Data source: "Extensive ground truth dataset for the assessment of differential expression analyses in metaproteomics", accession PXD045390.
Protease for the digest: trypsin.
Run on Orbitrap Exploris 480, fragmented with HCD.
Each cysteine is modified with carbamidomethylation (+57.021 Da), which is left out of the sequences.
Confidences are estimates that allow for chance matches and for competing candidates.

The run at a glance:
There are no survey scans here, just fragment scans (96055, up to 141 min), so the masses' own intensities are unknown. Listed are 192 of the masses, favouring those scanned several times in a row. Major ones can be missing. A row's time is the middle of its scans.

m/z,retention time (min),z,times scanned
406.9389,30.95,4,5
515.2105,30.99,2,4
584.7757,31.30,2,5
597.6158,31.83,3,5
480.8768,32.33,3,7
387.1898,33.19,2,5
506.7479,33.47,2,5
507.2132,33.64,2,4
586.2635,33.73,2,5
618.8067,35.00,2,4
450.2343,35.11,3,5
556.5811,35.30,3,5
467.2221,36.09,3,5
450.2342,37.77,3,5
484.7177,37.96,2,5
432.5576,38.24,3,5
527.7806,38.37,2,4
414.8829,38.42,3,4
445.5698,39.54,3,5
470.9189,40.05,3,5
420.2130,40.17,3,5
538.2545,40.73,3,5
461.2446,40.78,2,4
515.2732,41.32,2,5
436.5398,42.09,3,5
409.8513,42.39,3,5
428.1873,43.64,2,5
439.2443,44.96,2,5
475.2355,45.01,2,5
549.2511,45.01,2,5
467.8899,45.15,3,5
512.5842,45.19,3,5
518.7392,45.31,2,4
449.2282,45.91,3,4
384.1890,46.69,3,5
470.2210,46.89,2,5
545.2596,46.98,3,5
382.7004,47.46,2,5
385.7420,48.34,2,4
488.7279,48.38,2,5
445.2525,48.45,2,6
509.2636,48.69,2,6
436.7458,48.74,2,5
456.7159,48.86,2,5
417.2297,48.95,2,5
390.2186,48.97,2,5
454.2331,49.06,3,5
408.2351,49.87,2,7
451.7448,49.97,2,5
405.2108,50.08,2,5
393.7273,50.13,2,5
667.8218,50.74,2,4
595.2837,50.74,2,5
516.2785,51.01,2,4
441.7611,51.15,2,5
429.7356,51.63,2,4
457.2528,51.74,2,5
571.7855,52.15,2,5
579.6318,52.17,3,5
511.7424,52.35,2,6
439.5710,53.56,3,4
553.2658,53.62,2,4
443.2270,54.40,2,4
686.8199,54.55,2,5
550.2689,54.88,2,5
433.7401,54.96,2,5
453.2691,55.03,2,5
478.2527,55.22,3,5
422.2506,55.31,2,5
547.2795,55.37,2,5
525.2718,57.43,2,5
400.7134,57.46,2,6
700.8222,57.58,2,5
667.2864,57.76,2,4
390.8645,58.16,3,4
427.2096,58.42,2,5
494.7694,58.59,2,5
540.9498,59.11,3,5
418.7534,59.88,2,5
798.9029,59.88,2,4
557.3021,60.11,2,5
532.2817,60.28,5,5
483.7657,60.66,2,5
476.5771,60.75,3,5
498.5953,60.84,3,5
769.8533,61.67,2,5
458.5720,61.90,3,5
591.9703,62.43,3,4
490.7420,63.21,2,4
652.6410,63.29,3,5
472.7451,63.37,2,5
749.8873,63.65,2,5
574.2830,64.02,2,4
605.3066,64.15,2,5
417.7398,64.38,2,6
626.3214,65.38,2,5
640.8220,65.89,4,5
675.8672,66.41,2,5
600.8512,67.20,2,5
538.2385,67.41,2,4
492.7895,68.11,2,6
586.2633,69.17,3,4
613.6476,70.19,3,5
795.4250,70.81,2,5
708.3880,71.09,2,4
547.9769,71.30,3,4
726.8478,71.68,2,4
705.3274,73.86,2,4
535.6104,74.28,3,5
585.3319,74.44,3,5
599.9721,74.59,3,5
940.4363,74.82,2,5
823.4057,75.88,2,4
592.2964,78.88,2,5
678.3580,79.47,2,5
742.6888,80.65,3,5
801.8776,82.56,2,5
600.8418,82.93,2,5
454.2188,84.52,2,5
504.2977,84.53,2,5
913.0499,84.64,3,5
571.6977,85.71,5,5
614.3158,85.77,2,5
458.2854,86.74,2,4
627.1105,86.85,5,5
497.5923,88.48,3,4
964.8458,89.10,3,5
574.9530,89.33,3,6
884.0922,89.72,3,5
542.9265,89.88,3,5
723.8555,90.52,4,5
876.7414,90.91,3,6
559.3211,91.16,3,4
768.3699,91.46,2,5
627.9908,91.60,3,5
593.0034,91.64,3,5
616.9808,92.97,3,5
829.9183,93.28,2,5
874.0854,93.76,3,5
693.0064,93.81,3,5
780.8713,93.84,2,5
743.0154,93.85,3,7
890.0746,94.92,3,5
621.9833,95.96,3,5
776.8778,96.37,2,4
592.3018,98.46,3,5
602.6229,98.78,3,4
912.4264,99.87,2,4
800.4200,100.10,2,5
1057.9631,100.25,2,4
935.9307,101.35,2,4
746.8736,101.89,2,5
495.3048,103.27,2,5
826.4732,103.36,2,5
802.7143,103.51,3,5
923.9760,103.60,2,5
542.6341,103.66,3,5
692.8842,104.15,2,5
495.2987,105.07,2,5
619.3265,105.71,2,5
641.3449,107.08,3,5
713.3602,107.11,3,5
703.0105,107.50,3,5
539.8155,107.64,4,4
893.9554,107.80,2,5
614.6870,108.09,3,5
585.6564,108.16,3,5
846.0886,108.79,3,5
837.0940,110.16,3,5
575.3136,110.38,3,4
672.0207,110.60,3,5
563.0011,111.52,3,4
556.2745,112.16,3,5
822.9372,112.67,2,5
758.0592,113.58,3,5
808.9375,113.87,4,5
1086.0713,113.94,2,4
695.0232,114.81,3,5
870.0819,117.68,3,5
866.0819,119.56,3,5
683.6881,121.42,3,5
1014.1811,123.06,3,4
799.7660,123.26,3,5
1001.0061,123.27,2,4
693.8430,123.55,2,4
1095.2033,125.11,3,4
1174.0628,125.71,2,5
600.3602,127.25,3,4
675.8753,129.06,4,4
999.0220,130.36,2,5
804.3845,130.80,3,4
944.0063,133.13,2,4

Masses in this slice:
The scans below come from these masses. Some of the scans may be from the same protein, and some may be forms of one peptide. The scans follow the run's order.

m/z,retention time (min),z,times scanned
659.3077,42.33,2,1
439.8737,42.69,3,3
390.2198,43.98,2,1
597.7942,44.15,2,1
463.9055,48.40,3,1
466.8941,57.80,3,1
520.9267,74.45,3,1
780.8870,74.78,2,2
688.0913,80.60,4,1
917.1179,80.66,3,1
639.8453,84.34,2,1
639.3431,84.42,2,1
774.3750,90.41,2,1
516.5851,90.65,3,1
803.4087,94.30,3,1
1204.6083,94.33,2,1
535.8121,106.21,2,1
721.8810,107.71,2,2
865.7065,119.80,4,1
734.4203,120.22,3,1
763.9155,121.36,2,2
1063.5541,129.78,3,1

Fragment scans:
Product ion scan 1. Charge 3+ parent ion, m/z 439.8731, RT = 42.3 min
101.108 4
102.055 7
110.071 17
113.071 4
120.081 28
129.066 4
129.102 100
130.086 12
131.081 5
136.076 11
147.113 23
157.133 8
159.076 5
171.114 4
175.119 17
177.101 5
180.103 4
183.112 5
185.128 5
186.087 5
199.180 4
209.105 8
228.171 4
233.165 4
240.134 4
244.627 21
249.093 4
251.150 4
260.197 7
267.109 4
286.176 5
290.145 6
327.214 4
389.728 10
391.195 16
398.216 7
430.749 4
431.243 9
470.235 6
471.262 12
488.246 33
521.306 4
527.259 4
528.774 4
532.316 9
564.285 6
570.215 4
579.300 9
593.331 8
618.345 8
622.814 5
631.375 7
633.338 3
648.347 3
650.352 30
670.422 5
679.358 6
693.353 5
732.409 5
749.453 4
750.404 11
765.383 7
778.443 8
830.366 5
Peptide call: FLHETSDPTDR
Confidence: 99%
From: Microcystinase C (RL4573, Q1MAI2, Rhizobium johnstonii)
Annotated peaks:
- imm E, 102.055
- imm H, 110.071
- imm F, 120.081
- y1, 175.119
- a2, 233.165
- y4++, 244.627
- y2, 290.145
- y3, 391.195
- b3, 398.216
- y4-H2O, 470.235
- y4, 488.246
- b4, 527.259
- b7, 830.366

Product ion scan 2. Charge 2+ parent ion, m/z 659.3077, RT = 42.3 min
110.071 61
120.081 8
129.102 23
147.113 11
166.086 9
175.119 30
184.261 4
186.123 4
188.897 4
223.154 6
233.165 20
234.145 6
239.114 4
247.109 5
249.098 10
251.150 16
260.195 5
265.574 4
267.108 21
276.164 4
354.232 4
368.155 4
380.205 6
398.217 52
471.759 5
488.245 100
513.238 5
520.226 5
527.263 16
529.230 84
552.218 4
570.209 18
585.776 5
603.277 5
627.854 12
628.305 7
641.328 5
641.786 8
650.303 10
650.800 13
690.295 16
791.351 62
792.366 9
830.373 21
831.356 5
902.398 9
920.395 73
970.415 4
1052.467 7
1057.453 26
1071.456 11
The same neutral mass as scan 1, in a different charge state and at about the same time. Shared peaks include scan 1's b3, b4, b7, y1 and y4.
Peptide call: FLHETSDPTDR
Confidence: 99%
From: Microcystinase C (RL4573, Q1MAI2, Rhizobium johnstonii)
Annotated peaks:
- imm H, 110.071
- imm F, 120.081
- y1, 175.119
- internal-LH-CO, 223.154
- a2, 233.165
- internal-HE-CO, 239.114
- internal-HE-H2O, 249.098
- internal-LH, 251.150
- internal-HE, 267.108
- internal-HET, 368.155
- b3-H2O, 380.205
- b3, 398.217
- y4, 488.245
- y9-H2O++, 520.226
- b4, 527.263
- y9++, 529.230
- y10++, 585.776
- y5, 603.277
- b5, 628.305
- p-H2O++, 650.303
- p-NH3++, 650.800
- y6, 690.295
- y7, 791.351
- b7, 830.373
- y8, 920.395
- y9, 1057.453

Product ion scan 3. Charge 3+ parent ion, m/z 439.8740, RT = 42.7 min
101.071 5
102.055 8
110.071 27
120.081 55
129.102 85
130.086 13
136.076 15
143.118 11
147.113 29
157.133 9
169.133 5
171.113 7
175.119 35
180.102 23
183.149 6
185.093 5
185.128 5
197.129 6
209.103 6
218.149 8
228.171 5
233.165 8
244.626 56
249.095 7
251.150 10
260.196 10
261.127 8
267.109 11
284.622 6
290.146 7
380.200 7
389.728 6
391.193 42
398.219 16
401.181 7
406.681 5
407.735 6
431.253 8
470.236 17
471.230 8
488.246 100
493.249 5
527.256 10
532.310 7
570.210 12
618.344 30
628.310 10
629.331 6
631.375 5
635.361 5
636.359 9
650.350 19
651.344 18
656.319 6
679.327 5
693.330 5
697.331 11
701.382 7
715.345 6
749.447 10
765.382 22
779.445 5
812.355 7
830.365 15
The same neutral mass as scan 2, at another charge and at about the same time. Shared peaks include that scan's b3, b4, b5, b7, y1 and y4.
Peptide call: FLHETSDPTDR
Confidence: 99%
From: Microcystinase C (RL4573, Q1MAI2, Rhizobium johnstonii)
Annotated peaks:
- imm E, 102.055
- imm H, 110.071
- imm F, 120.081
- y1, 175.119
- a2, 233.165
- y4++, 244.626
- internal-LH, 251.150
- internal-HE, 267.109
- y2, 290.146
- y3, 391.193
- b3, 398.219
- b7-H2O++, 406.681
- y4-H2O, 470.236
- y4, 488.246
- b4, 527.256
- b5, 628.310
- b6-H2O, 697.331
- b6, 715.345
- b7-H2O, 812.355
- b7, 830.365

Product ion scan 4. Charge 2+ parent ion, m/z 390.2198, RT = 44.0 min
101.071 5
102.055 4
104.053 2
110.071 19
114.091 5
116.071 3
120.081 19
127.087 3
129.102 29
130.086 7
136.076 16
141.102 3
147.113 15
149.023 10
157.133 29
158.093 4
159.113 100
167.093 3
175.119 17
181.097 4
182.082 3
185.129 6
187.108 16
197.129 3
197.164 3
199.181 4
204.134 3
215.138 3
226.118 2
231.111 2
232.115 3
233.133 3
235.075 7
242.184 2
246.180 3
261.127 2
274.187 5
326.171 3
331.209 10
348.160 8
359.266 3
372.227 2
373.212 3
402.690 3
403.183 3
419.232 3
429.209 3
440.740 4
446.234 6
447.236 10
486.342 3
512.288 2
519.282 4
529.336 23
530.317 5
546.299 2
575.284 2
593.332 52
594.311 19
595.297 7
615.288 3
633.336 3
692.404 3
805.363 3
Peptide call: SVSM(ox)LVK
Confidence: 70%
Could also be: something unlisted (30%)
From: Microcystinase C (RL4573, Q1MAI2, Rhizobium johnstonii), if the peptide is right
Annotated peaks:
- imm M, 104.053
- y1-H2O, 129.102
- y1-NH3, 130.086
- y1, 147.113
- a2, 159.113
- b2, 187.108
- y2, 246.180
- internal-SM(ox)L, 348.160
- y3, 359.266
- y5-CH4SO, 529.336
- y5, 593.332
- b6, 633.336
- y6, 692.404

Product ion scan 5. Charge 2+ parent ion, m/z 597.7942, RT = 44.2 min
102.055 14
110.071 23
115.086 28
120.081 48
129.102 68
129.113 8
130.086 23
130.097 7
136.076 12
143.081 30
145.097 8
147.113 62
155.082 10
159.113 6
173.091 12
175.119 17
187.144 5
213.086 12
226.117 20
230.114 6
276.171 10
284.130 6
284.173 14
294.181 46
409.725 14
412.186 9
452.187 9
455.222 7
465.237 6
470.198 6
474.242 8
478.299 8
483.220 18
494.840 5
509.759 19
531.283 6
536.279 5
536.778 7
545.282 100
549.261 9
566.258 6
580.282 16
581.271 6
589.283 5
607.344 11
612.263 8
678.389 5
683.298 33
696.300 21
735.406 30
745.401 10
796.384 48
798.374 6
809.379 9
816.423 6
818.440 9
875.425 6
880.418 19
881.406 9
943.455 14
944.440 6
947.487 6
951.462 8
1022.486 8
Peptide call: ATAAAIM(ox)TGTDR
Confidence: 90%
From: Microcystinase C (RL4573, Q1MAI2, Rhizobium johnstonii)
Annotated peaks:
- imm R, 129.113
- a2, 145.097
- b2-H2O, 155.082
- b2, 173.091
- y1, 175.119
- b3-H2O, 226.117
- y5, 549.261
- p-NH3++, 589.283
- y6, 696.300
- y7, 809.379
- y8-CH4SO, 816.423
- y8, 880.418
- y9, 951.462
- y10, 1022.486

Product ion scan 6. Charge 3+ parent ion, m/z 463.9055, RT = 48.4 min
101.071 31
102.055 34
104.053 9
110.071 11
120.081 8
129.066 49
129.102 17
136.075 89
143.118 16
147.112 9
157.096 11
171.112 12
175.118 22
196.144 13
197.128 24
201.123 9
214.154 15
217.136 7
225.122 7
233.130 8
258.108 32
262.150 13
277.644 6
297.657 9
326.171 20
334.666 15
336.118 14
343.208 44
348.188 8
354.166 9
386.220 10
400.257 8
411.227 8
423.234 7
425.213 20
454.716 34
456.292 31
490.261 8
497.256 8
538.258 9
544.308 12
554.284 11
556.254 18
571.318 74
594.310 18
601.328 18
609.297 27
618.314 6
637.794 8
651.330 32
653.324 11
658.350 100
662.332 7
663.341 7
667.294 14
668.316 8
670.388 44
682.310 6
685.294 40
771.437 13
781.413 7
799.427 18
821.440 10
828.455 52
Peptide call: RPYHNIADFTR
Confidence: 99%
From: Microcystinase C (RL4573, Q1MAI2, Rhizobium johnstonii)
Annotated peaks:
- imm H, 110.071
- imm F, 120.081
- imm Y, 136.075
- y1, 175.118
- b4++, 277.644
- b5++, 334.666
- y3, 423.234
- y4, 538.258
- b4, 554.284
- y5, 609.297
- b6, 781.413
Probable co-eluting peptide: VGIGGPVGSGK [z=2] - y1 147.112, b2 157.096, y4 348.188, y6 544.308, y7 601.328, y8 658.350, y9 771.437, y10 828.455

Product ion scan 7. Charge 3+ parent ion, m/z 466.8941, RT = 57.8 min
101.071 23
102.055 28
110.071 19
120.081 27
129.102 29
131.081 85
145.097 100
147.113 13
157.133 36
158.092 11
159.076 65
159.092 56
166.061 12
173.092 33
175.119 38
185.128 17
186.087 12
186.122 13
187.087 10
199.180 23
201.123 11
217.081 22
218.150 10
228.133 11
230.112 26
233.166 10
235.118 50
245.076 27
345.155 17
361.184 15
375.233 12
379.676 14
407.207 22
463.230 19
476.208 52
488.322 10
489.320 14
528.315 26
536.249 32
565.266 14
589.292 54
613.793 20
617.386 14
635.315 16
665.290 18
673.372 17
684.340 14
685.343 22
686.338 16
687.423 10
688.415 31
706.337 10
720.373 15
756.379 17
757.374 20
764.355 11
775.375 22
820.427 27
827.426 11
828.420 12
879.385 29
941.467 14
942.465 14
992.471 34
Peptide call: TAPHIDVEETMR
Confidence: 99%
From: Microcystinase C (RL4573, Q1MAI2, Rhizobium johnstonii)
Annotated peaks:
- imm E, 102.055
- imm H, 110.071
- a2, 145.097
- y1-NH3, 158.092
- b2, 173.092
- y1, 175.119
- b4, 407.207
- internal-PHID, 463.230
- y4, 536.249
- y9++, 565.266
- y10++, 613.793
- b6, 635.315
- y5, 665.290
- y6, 764.355
- y7, 879.385
- b9, 992.471

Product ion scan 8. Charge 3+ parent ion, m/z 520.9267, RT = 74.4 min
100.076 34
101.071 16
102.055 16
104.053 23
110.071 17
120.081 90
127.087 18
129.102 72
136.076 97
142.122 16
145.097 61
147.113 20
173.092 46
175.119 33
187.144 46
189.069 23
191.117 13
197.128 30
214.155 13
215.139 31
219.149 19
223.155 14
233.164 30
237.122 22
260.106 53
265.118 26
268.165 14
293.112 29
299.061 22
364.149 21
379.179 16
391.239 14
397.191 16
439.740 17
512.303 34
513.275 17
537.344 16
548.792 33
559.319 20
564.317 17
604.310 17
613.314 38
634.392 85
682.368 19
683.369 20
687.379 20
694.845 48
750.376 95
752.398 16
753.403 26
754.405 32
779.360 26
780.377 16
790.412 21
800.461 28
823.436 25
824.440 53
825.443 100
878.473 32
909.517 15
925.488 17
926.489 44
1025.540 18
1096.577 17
Peptide call: ATYEAFKGEFLER
Confidence: 99%
From: Microcystinase C (RL4573, Q1MAI2, Rhizobium johnstonii)
Annotated peaks:
- imm E, 102.055
- imm F, 120.081
- imm Y, 136.076
- a2, 145.097
- b2, 173.092
- y1, 175.119
- internal-YEA, 364.149
- y7++, 439.740
- y8++, 513.275
- y9++, 548.792
- y4, 564.317
- y10-H2O++, 604.310
- y10++, 613.314
- y11++, 694.845
- y6, 750.376
- y7, 878.473
- y8, 1025.540
- y9, 1096.577

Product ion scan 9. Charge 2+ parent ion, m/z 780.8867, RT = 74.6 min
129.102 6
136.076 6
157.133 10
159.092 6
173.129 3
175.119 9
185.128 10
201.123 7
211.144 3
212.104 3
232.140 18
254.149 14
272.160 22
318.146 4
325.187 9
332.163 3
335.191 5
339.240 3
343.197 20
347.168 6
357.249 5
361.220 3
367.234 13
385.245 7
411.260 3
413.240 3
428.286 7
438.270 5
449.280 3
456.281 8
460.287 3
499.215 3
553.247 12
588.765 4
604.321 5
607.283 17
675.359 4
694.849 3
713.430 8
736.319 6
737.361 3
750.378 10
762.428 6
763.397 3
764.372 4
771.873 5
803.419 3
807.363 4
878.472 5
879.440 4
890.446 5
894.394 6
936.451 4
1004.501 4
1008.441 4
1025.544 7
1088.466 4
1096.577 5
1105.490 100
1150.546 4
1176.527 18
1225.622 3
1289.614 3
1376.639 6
The same neutral mass as scan 8, in a different charge state and at about the same time. Recurring here: scan 8's y1, y6, y7, y8, y9 and y11++.
Peptide call: ATYEAFKGEFLER
Confidence: 90%
From: Microcystinase C (RL4573, Q1MAI2, Rhizobium johnstonii)
Annotated peaks:
- imm Y, 136.076
- y1, 175.119
- b3-H2O, 318.146
- y11++, 694.849
- y6, 750.378
- y7, 878.472
- y8, 1025.544
- y9, 1096.577
- y10, 1225.622
Probable co-eluting peptide: IAEHGQTAAGVDWNSQAGQIMR [z=3] - b2 185.128, y5 604.321, y6 675.359, b7 737.361, y7 803.419, y8 890.446, b10 936.451, y9 1004.501, b12 1150.546

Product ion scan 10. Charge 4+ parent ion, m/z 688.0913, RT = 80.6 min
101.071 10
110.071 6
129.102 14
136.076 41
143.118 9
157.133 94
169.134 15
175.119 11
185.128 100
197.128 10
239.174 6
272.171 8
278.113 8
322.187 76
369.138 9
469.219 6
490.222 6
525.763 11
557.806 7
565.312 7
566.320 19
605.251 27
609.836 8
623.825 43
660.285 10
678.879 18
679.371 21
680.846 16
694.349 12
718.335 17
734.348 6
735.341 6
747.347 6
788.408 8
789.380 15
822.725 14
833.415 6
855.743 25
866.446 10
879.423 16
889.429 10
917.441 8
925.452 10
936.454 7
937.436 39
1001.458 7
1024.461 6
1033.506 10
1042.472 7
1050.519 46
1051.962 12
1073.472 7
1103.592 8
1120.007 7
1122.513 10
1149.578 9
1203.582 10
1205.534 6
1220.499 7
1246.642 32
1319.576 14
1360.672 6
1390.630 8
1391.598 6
Peptide call: IAVGGIHTECSTYNPVLNEEKDFR
Confidence: 90%
From: Microcystinase C (RL4573, Q1MAI2, Rhizobium johnstonii)
Annotated peaks:
- imm H, 110.071
- imm Y, 136.076
- a2, 157.133
- internal-PV-CO, 169.134
- y1, 175.119
- b2, 185.128
- internal-PV, 197.128
- internal-YN, 278.113
- y2, 322.187
- y7++, 469.219
- y8++, 525.763
- y4, 565.312
- y10++, 623.825
- y11++, 680.846
- y5, 694.349
- y22+++, 855.743
- y23+++, 879.423
- y7, 937.436
- y17-H2O++, 1042.472
- y8, 1050.519
- y18++, 1120.007
- y9, 1149.578
- y10, 1246.642
- y11, 1360.672
Probable co-eluting peptide: NDKFTAGVQALGVKEDGVGAAIDDNNK [z=4] - y4 490.222, y5 605.251, y6 718.335, b7 734.348, b8 833.415

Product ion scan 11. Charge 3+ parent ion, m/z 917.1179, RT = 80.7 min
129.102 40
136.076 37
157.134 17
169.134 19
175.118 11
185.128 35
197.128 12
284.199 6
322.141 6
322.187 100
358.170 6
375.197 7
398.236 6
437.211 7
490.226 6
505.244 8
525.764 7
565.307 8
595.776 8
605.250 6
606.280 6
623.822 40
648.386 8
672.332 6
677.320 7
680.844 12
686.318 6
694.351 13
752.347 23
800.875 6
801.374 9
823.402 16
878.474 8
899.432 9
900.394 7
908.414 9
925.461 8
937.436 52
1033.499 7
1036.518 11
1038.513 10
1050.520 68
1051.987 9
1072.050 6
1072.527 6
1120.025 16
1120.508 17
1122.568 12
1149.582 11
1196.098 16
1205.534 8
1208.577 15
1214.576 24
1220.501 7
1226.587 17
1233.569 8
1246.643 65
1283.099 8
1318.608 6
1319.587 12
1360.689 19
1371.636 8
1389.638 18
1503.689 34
Same neutral mass as scan 10, in a different charge state and at about the same time. Shared peaks include scan 10's y8, y8++, y9, y10, y10++, y11, y11++ and y18++.
Peptide call: IAVGGIHTECSTYNPVLNEEKDFR
Confidence: 99%
From: Microcystinase C (RL4573, Q1MAI2, Rhizobium johnstonii)
Annotated peaks:
- imm Y, 136.076
- a2, 157.134
- internal-PV-CO, 169.134
- y1, 175.118
- b2, 185.128
- internal-PV, 197.128
- b3, 284.199
- y2, 322.187
- b5, 398.236
- y3, 437.211
- y8++, 525.764
- y4, 565.307
- y10++, 623.822
- b7, 648.386
- y11-NH3++, 672.332
- y5-NH3, 677.320
- y11++, 680.844
- b13-H2O++, 686.318
- y5, 694.351
- b14++, 752.347
- b15++, 800.875
- b15++ iso1, 801.374
- y6, 823.402
- b9, 878.474
- y7, 937.436
- y8-NH3, 1033.499
- b10, 1038.513
- y8, 1050.520
- y18++, 1120.025
- y9, 1149.582
- b12-H2O, 1208.577
- b22++, 1214.576
- b12, 1226.587
- y21++, 1233.569
- y10, 1246.643
- y22++, 1283.099
- y23++, 1318.608
- y11, 1360.689
- b13-H2O, 1371.636
- b13, 1389.638
- b14, 1503.689
Probable co-eluting peptide: NDKFTAGVQALGVKEDGVGAAIDDNNK [z=3] - b3 358.170, y3 375.197, y4 490.226, y5 605.250

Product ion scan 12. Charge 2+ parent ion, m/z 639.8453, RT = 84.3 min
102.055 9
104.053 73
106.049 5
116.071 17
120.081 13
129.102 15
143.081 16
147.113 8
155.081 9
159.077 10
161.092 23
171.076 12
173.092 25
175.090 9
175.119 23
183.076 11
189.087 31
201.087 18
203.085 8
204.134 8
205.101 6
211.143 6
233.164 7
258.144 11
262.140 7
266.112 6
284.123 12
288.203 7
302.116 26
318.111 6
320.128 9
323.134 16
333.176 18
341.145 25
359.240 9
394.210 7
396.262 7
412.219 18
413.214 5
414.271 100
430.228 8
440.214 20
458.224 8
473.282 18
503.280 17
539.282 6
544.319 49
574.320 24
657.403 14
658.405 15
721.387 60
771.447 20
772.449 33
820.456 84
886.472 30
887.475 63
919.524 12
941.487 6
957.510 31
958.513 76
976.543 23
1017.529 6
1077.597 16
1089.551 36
Peptide call: EATGVVFAGIADK via the M+1 peak
Confidence: 99%
From: Microcystinase C (RL4573, Q1MAI2, Rhizobium johnstonii)
Annotated peaks:
- a1, 102.055
- imm F, 120.081
- y1-H2O, 129.102
- y1, 147.113
- a2, 173.092
- b2-H2O, 183.076
- b2, 201.087
- internal-TGV, 258.144
- y2, 262.140
- b3-H2O, 284.123
- y3, 333.176
- b4-H2O, 341.145
- a5, 430.228
- b5-H2O, 440.214
- b5, 458.224
- y5, 503.280
- b6-H2O, 539.282
- y6, 574.320
- y7, 721.387
- y8, 820.456
- y9, 919.524
- y10, 976.543
- y11, 1077.597

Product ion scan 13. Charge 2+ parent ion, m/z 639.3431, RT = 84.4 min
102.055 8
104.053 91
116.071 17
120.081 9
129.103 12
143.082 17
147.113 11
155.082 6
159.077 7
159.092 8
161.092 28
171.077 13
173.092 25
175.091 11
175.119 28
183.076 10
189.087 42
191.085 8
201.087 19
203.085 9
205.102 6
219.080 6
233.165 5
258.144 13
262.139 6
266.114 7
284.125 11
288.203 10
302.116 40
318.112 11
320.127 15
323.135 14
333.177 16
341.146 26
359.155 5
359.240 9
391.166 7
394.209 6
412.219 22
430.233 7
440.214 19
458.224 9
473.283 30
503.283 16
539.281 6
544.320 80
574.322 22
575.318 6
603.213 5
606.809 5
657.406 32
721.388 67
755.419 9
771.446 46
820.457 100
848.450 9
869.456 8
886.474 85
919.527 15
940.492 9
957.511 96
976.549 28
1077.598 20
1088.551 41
Peptide call: EATGVVFAGIADK
Confidence: 99%
From: Microcystinase C (RL4573, Q1MAI2, Rhizobium johnstonii)
Annotated peaks:
- a1, 102.055
- imm F, 120.081
- y1-H2O, 129.103
- y1, 147.113
- a2, 173.092
- b2-H2O, 183.076
- b2, 201.087
- internal-TGV, 258.144
- y2, 262.139
- b3-H2O, 284.125
- y3, 333.177
- b4-H2O, 341.146
- b4, 359.155
- a5, 430.233
- b5-H2O, 440.214
- b5, 458.224
- y5, 503.283
- b6-H2O, 539.281
- y6, 574.322
- y7, 721.388
- y8, 820.457
- y9, 919.527
- y10, 976.549
- y11, 1077.598
Probable co-eluting peptide: STMADNLANALR [z=2] - y1 175.119, b2 189.087, y2 288.203, b3 320.127, y3 359.240, b4 391.166, y4 473.283, y5 544.320, y6 657.406, y7 771.446, y8 886.474, y9 957.511, y10 1088.551

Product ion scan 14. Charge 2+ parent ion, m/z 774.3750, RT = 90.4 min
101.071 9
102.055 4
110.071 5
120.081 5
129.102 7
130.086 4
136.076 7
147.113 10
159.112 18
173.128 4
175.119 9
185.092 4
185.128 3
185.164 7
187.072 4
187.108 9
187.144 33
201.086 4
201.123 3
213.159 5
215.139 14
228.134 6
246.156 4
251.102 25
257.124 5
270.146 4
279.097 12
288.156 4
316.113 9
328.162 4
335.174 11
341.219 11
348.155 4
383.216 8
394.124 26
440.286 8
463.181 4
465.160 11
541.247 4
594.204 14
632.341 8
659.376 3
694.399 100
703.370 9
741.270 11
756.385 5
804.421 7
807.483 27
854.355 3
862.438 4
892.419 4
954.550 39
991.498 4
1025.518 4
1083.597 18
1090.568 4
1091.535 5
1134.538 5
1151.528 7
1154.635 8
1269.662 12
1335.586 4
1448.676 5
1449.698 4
Peptide call: DYDAEFLPTIHAR
Confidence: 99%
From: Microcystinase C (RL4573, Q1MAI2, Rhizobium johnstonii)
Annotated peaks:
- imm E, 102.055
- imm H, 110.071
- imm F, 120.081
- imm Y, 136.076
- y1, 175.119
- internal-DA, 187.072
- internal-TI-CO, 187.144
- internal-AE, 201.086
- internal-TI, 215.139
- y2, 246.156
- a2, 251.102
- b2, 279.097
- internal-DAE, 316.113
- internal-AEF, 348.155
- y3, 383.216
- b3, 394.124
- internal-DAEF, 463.181
- b4, 465.160
- b5, 594.204
- y6, 694.399
- b6, 741.270
- y7, 807.483
- b7, 854.355
- y8, 954.550
- y9, 1083.597
- y10, 1154.635
- y11, 1269.662

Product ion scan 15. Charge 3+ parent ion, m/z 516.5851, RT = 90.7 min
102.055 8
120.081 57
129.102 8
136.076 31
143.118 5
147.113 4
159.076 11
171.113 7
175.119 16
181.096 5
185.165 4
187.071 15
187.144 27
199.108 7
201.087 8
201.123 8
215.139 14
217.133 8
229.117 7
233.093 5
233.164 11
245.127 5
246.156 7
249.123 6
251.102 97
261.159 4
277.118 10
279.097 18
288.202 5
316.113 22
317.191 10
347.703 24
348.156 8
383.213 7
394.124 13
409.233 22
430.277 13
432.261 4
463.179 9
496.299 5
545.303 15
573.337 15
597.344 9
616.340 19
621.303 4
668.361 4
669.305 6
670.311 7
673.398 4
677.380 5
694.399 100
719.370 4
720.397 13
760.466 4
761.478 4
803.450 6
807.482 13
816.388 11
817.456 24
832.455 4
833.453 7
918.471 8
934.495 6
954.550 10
Same neutral mass as scan 14, at another charge and at about the same time. The peaks in common include scan 14's b2, b3, y1, y2, y3, y6, y7 and y8.
Peptide call: DYDAEFLPTIHAR
Confidence: 99%
From: Microcystinase C (RL4573, Q1MAI2, Rhizobium johnstonii)
Annotated peaks:
- imm E, 102.055
- imm F, 120.081
- imm Y, 136.076
- internal-DA-CO, 159.076
- internal-PT-CO, 171.113
- y1, 175.119
- internal-PT-H2O, 181.096
- internal-DA, 187.071
- internal-TI-CO, 187.144
- internal-PT, 199.108
- internal-AE, 201.087
- internal-TI, 215.139
- internal-FL-CO, 233.164
- y2, 246.156
- internal-EF-CO, 249.123
- a2, 251.102
- internal-FL, 261.159
- internal-EF, 277.118
- b2, 279.097
- internal-DAE, 316.113
- y6++, 347.703
- internal-AEF, 348.156
- y3, 383.213
- b3, 394.124
- internal-DAEF, 463.179
- y4, 496.299
- y5, 597.344
- y6, 694.399
- y7, 807.482
- y8, 954.550
Probable co-eluting peptide: FPGHTEFLADLAAR [z=3] - b2 245.127, y3 317.191, y4 430.277, y5 545.303, y6 616.340

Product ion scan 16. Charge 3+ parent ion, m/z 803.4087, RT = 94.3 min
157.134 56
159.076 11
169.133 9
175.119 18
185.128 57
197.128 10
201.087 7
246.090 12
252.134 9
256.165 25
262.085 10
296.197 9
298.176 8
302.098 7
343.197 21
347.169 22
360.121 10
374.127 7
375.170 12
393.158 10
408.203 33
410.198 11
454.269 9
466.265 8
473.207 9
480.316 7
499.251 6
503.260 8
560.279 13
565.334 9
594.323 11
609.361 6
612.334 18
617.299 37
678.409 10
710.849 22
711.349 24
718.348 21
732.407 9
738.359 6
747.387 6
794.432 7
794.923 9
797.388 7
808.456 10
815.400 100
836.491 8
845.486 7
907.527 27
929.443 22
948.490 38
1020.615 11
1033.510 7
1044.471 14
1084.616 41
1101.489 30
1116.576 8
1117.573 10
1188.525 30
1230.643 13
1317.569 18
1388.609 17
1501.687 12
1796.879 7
Peptide call: AIASPTAPVVLAESGDNPTGGGVGDR
Confidence: 99%
From: Microcystinase C (RL4573, Q1MAI2, Rhizobium johnstonii)
Annotated peaks:
- a2, 157.134
- internal-AS, 159.076
- internal-PV-CO, 169.133
- y1, 175.119
- b2, 185.128
- internal-PV, 197.128
- internal-AE, 201.087
- y5++, 252.134
- b3, 256.165
- internal-PVV, 296.197
- b4, 343.197
- y3, 347.169
- internal-SGDN, 374.127
- y9++, 408.203
- internal-PTAPV, 466.265
- internal-PVVLA, 480.316
- y5, 503.260
- y6, 560.279
- internal-PTAPVV, 565.334
- b7-H2O, 594.323
- internal-PVVLAE, 609.361
- b7, 612.334
- y7, 617.299
- y8, 718.348
- b9, 808.456
- y9, 815.400
- b10, 907.527
- y10, 929.443
- b11, 1020.615
- y22++, 1033.510
- y11, 1044.471
- y12, 1101.489
- y13, 1188.525
- y14, 1317.569
- y15, 1388.609
- y16, 1501.687
- y19, 1796.879

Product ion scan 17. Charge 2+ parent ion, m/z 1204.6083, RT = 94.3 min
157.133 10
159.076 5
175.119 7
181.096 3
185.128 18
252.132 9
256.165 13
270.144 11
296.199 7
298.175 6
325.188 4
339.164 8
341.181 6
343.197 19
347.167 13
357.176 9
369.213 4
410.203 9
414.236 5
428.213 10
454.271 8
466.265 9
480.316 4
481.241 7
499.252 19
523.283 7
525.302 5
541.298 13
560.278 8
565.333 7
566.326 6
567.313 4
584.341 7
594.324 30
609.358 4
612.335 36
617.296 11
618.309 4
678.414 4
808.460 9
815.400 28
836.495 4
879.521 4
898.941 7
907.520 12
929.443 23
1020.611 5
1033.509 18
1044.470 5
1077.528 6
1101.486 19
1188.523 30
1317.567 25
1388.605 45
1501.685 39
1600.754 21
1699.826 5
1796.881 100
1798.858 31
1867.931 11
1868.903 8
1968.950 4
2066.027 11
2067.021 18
The same neutral mass as scan 16, in a different charge state and at about the same time. Recurring here: that scan's y11, y12, y13, y14, y15, y16, y19 and y22++.
Peptide call: AIASPTAPVVLAESGDNPTGGGVGDR
Confidence: 99%
From: Microcystinase C (RL4573, Q1MAI2, Rhizobium johnstonii)
Annotated peaks:
- a2, 157.133
- internal-AS, 159.076
- y1, 175.119
- b2, 185.128
- internal-PTA-H2O, 252.132
- b3, 256.165
- internal-PTA, 270.144
- internal-PVV, 296.199
- b4-H2O, 325.188
- b4, 343.197
- y3, 347.167
- internal-ASPT, 357.176
- internal-IASP, 369.213
- internal-PTAPV, 466.265
- internal-PVVLA, 480.316
- b6-H2O, 523.283
- b6, 541.298
- y6, 560.278
- internal-PTAPVV, 565.333
- a7, 584.341
- b7-H2O, 594.324
- internal-PVVLAE, 609.358
- b7, 612.335
- y7, 617.296
- b9, 808.460
- y9, 815.400
- y19++, 898.941
- b10, 907.520
- y10, 929.443
- b11, 1020.611
- y22++, 1033.509
- y11, 1044.470
- y12, 1101.486
- y13, 1188.523
- y14, 1317.567
- y15, 1388.605
- y16, 1501.685
- y17, 1600.754
- y18, 1699.826
- y19, 1796.881
- y21, 1968.950
- y22, 2066.027
- y22 iso1, 2067.021

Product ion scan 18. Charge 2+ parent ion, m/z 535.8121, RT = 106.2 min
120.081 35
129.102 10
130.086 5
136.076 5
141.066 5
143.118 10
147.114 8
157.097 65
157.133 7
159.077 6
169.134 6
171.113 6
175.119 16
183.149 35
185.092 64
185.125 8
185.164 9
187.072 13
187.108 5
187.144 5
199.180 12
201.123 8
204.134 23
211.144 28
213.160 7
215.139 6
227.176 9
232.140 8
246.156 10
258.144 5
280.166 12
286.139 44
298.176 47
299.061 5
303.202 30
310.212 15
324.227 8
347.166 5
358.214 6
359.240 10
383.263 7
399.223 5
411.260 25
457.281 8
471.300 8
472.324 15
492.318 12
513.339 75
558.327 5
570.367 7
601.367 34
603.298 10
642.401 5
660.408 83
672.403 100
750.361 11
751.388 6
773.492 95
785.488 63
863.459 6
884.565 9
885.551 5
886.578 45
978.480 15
Peptide call: ADVLAELIAR
Confidence: 99%
From: Microcystinase C (RL4573, Q1MAI2, Rhizobium johnstonii)
Annotated peaks:
- a2, 159.077
- y1, 175.119
- b2, 187.072
- y2, 246.156
- a3, 258.144
- b3, 286.139
- y3, 359.240
- b4, 399.223
- y4, 472.324
- y5, 601.367
- y6, 672.403
- y7, 785.488
Probable co-eluting peptide: SPILFPIVGK [z=2] - y1 147.114, b2 185.092, y2 204.134, b3 298.176, y3 303.202, b4 411.260, y5 513.339, b5 558.327, y6 660.408, y7 773.492, y8 886.578

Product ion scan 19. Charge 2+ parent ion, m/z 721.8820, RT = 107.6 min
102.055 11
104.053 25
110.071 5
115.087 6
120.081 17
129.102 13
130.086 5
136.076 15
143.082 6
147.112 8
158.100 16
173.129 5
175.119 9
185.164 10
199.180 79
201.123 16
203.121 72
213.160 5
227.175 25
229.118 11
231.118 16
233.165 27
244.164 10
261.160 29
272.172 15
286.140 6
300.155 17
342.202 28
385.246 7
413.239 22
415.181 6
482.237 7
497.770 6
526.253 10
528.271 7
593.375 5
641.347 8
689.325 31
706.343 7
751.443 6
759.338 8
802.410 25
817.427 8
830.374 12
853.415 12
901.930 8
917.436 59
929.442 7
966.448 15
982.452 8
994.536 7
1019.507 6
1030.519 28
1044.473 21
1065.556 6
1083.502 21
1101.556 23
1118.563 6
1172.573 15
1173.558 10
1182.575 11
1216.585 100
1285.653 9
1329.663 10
Peptide call: IIDALDIYSTYR
Confidence: 99%
From: Microcystinase C (RL4573, Q1MAI2, Rhizobium johnstonii)
Annotated peaks:
- imm Y, 136.076
- y1, 175.119
- a2, 199.180
- internal-ID-CO, 201.123
- b2, 227.175
- internal-ID, 229.118
- internal-IDA, 300.155
- b3, 342.202
- a4, 385.246
- b4, 413.239
- internal-DALD, 415.181
- b6, 641.347
- y5, 689.325
- y6, 802.410
- y7, 917.436
- y8, 1030.519
- y9, 1101.556
- y10, 1216.585
- y11, 1329.663
Probable co-eluting peptide: MVESSDDILKDVANYYSGR [z=3] - b2 231.118, y4 482.237, y6 759.338, y7 830.374, y8 929.442, y9 1044.473, y10 1172.573, y11 1285.653

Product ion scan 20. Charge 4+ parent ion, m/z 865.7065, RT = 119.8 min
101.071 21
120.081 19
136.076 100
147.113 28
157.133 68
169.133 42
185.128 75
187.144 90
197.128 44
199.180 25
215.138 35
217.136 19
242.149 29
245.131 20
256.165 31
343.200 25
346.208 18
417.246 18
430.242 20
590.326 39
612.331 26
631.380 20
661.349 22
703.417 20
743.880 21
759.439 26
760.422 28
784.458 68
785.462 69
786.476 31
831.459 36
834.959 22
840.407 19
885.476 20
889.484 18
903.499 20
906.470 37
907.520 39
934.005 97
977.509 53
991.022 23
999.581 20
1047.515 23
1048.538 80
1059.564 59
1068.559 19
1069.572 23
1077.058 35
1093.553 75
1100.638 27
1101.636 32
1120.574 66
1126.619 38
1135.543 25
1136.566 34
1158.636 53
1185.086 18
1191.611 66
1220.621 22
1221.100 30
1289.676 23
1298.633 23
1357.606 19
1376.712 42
Against scan 16, this peptide measures about 1051.59 Da heavier. Recurring here: that scan's b2, b3, b4, b7 and b10. Moved by the same mass, divided by the ion's charge: scan 16's y9++ to 934.005 (y19++ here).
Peptide call: AIASPTAPVVLAESGDNPTGGGVGDRADVLAELIAR
Confidence: 90%
From: Microcystinase C (RL4573, Q1MAI2, Rhizobium johnstonii)
Annotated peaks:
- a2, 157.133
- b2, 185.128
- b3, 256.165
- b4, 343.200
- b7, 612.331
- y17++, 834.959
- y18++, 885.476
- b10, 907.520
- y19++, 934.005
- y20++, 991.022
- y9, 999.581
- y21++, 1048.538
- y22++, 1077.058
- y23++, 1120.574
- y24++, 1185.086
- y25++, 1220.621
Probable co-eluting peptide: AAGFNPEAYTLYSYAAM(ox)QTIAGAAK [z=3] - y1 147.113, y4 346.208, y5 417.246, y7 631.380, y8 759.439, y9 906.470, y10 977.509, b11 1135.543, y13 1298.633

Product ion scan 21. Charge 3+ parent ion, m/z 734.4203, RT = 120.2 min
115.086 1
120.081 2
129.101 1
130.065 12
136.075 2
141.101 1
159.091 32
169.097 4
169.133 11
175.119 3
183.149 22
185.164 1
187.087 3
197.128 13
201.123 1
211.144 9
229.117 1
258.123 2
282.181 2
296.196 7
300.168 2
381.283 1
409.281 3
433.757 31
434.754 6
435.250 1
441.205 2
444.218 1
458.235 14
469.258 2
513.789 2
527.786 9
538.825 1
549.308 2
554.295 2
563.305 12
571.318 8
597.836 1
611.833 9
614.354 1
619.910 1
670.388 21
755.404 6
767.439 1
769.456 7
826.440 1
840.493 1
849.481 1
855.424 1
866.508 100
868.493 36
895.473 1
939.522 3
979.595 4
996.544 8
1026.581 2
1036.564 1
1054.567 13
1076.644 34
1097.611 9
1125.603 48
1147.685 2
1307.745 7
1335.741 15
Peptide call: TGERPTLLWAPIPVVLPGER
Confidence: 99%
From: Microcystinase C (RL4573, Q1MAI2, Rhizobium johnstonii)
Annotated peaks:
- internal-AP-CO, 141.101
- imm W, 159.091
- internal-AP, 169.097
- internal-PV-CO, 169.133
- y1, 175.119
- internal-PI-CO, 183.149
- internal-PV, 197.128
- internal-PI, 211.144
- internal-WA, 258.123
- internal-API, 282.181
- internal-PVV, 296.196
- internal-LW, 300.168
- internal-IPVV, 409.281
- y8++, 433.757
- y4-NH3, 441.205
- b4, 444.218
- y4, 458.235
- b9++, 527.786
- y10++, 538.825
- y5-NH3, 554.295
- b10++, 563.305
- y5, 571.318
- b11++, 611.833
- y6, 670.388
- b7, 755.404
- y7, 769.456
- a8, 840.493
- y8-NH3, 849.481
- y8, 866.508
- b8, 868.493
- y9, 979.595
- b9-H2O, 1036.564
- b9, 1054.567
- y10, 1076.644
- a10, 1097.611
- b10, 1125.603
- y11, 1147.685
- a12, 1307.745
- b12, 1335.741

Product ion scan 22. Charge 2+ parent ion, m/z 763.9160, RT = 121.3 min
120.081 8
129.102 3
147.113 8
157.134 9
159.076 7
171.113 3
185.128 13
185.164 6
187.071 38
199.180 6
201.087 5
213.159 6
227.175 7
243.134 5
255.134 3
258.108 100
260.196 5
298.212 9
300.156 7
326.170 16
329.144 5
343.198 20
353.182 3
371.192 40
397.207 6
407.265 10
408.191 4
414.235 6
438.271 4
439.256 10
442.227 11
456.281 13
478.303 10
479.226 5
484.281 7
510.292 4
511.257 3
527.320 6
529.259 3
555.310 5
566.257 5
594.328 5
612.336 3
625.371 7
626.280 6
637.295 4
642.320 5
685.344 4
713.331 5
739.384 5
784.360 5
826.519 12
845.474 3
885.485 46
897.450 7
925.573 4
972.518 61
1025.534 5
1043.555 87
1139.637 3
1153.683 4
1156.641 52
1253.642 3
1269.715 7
Peptide call: GEALLASPYFAFLK
Confidence: 99%
From: Microcystinase C (RL4573, Q1MAI2, Rhizobium johnstonii)
Annotated peaks:
- imm F, 120.081
- y1-H2O, 129.102
- y1, 147.113
- internal-AL-CO, 157.134
- a2, 159.076
- internal-AL, 185.128
- b2, 187.071
- internal-LL-CO, 199.180
- internal-EA, 201.087
- internal-LL, 227.175
- b3, 258.108
- y2, 260.196
- internal-ALL, 298.212
- a4, 343.198
- b4-H2O, 353.182
- b4, 371.192
- y3, 407.265
- internal-PYF, 408.191
- a5, 456.281
- y4, 478.303
- internal-PYFA, 479.226
- b5, 484.281
- a6, 527.320
- b6, 555.310
- y5, 625.371
- internal-PYFAFL, 739.384
- y7, 885.485
- y8, 972.518
- y9-H2O, 1025.534
- y9, 1043.555
- y10, 1156.641
- y11, 1269.715

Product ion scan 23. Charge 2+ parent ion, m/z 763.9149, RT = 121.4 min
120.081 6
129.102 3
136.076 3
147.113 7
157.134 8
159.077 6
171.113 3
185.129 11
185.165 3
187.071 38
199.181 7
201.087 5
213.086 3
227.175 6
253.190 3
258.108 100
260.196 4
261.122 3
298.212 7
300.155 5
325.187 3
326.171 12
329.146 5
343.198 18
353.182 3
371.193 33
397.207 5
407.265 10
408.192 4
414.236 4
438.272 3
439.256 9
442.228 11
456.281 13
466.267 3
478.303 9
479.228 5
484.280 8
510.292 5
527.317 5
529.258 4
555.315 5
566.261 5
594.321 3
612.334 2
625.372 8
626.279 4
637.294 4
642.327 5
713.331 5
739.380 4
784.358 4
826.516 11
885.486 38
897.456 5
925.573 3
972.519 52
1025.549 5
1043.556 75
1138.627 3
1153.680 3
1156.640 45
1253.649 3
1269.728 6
The same precursor as scan 22 and at about the same time. Recurring here: that scan's y3, y4, y5, y7, y8, y9, y10 and y11.
Peptide call: GEALLASPYFAFLK
Confidence: 99%
From: Microcystinase C (RL4573, Q1MAI2, Rhizobium johnstonii)
Annotated peaks:
- imm F, 120.081
- y1-H2O, 129.102
- imm Y, 136.076
- y1, 147.113
- internal-AL-CO, 157.134
- a2, 159.077
- internal-AL, 185.129
- b2, 187.071
- internal-LL-CO, 199.181
- internal-EA, 201.087
- internal-LL, 227.175
- b3, 258.108
- y2, 260.196
- internal-PY, 261.122
- internal-ALL, 298.212
- a4, 343.198
- b4-H2O, 353.182
- b4, 371.193
- y3, 407.265
- internal-PYF, 408.192
- a5, 456.281
- b5-H2O, 466.267
- y4, 478.303
- internal-PYFA, 479.228
- b5, 484.280
- a6, 527.317
- b6, 555.315
- y5, 625.372
- internal-PYFAFL, 739.380
- y7, 885.486
- y8, 972.519
- y9-H2O, 1025.549
- y9, 1043.556
- y10-H2O, 1138.627
- y10, 1156.640
- y11, 1269.728

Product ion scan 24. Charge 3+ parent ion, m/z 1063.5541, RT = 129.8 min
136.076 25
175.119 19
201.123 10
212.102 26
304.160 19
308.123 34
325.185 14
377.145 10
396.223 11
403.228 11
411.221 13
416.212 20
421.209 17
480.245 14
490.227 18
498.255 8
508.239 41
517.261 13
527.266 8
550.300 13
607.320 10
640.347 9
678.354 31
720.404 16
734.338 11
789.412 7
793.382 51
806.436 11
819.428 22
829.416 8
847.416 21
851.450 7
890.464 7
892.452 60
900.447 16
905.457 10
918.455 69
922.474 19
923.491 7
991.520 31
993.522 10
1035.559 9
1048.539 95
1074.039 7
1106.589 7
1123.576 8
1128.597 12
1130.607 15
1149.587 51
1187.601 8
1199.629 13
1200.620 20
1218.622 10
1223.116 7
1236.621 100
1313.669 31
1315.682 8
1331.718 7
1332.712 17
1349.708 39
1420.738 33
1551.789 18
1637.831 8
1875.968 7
Peptide call: SGYLSPELAPIANPNLMALSTGVVDQFVER
Confidence: 50%
Could also be: SGYLSPELAPLANPNLMALSTGVVDQFVER (50%)
These differ only by I and L, which have the same mass.
From: Microcystinase C (RL4573, Q1MAI2, Rhizobium johnstonii)
Annotated peaks, assuming the first:
- imm Y, 136.076
- y1, 175.119
- internal-LS, 201.123
- internal-NP, 212.102
- y2, 304.160
- b3, 308.123
- internal-PNL, 325.185
- internal-PIAN, 396.223
- y3, 403.228
- internal-PELA, 411.221
- b4, 421.209
- a5, 480.245
- b5-H2O, 490.227
- b5, 508.239
- internal-PNLMA, 527.266
- y4, 550.300
- internal-PIANPN, 607.320
- internal-PNLMAL, 640.347
- y5, 678.354
- b7, 734.338
- y6, 793.382
- a8, 819.428
- b8-H2O, 829.416
- b8, 847.416
- a9, 890.464
- y7, 892.452
- b9-H2O, 900.447
- b9, 918.455
- y8, 991.520
- y9, 1048.539
- b11, 1128.597
- y10, 1149.587
- b12, 1199.629
- y11-H2O, 1218.622
- y11, 1236.621
- b13, 1313.669
- y12, 1349.708
- y13, 1420.738
- y14, 1551.789
- y17, 1875.968

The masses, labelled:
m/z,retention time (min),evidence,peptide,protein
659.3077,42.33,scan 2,FLHETSDPTDR,Microcystinase C (Q1MAI2)
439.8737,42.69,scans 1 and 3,FLHETSDPTDR,Microcystinase C (Q1MAI2)
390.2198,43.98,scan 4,SVSM(ox)LVK (uncertain),"Microcystinase C (Q1MAI2), if the peptide is right"
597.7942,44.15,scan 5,ATAAAIM(ox)TGTDR,Microcystinase C (Q1MAI2)
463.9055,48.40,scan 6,RPYHNIADFTR,Microcystinase C (Q1MAI2)
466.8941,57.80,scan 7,TAPHIDVEETMR,Microcystinase C (Q1MAI2)
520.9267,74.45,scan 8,ATYEAFKGEFLER,Microcystinase C (Q1MAI2)
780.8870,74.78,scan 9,ATYEAFKGEFLER,Microcystinase C (Q1MAI2)
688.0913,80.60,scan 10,IAVGGIHTECSTYNPVLNEEKDFR,Microcystinase C (Q1MAI2)
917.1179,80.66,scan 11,IAVGGIHTECSTYNPVLNEEKDFR,Microcystinase C (Q1MAI2)
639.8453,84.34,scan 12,EATGVVFAGIADK via the M+1 peak,Microcystinase C (Q1MAI2)
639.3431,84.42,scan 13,EATGVVFAGIADK,Microcystinase C (Q1MAI2)
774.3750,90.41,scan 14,DYDAEFLPTIHAR,Microcystinase C (Q1MAI2)
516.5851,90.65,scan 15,DYDAEFLPTIHAR,Microcystinase C (Q1MAI2)
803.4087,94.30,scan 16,AIASPTAPVVLAESGDNPTGGGVGDR,Microcystinase C (Q1MAI2)
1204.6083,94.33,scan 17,AIASPTAPVVLAESGDNPTGGGVGDR,Microcystinase C (Q1MAI2)
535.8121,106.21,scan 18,ADVLAELIAR,Microcystinase C (Q1MAI2)
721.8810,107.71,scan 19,IIDALDIYSTYR,Microcystinase C (Q1MAI2)
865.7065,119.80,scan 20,AIASPTAPVVLAESGDNPTGGGVGDRADVLAELIAR,Microcystinase C (Q1MAI2)
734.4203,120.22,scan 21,TGERPTLLWAPIPVVLPGER,Microcystinase C (Q1MAI2)
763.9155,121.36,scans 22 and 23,GEALLASPYFAFLK,Microcystinase C (Q1MAI2)
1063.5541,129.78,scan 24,SGYLSPELAPIANPNLMALSTGVVDQFVER (I or L uncertain),Microcystinase C (Q1MAI2)

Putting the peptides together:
- Scans 1, 2, 3, 5, 6, 7, 8, 9, 10, 11, 12, 13, 14, 15, 16, 17, 18, 19, 20, 21, 22, 23 and 24: 15 peptides of Microcystinase C (RL4573, Q1MAI2, Rhizobium johnstonii). These scans cover residues 3-26, 30-56, 66-78, 136-159, 171-190, 231-242, 279-327, 366-376, 394-404 and 419-448 of its 480 residues. Scan 4 may belong here too.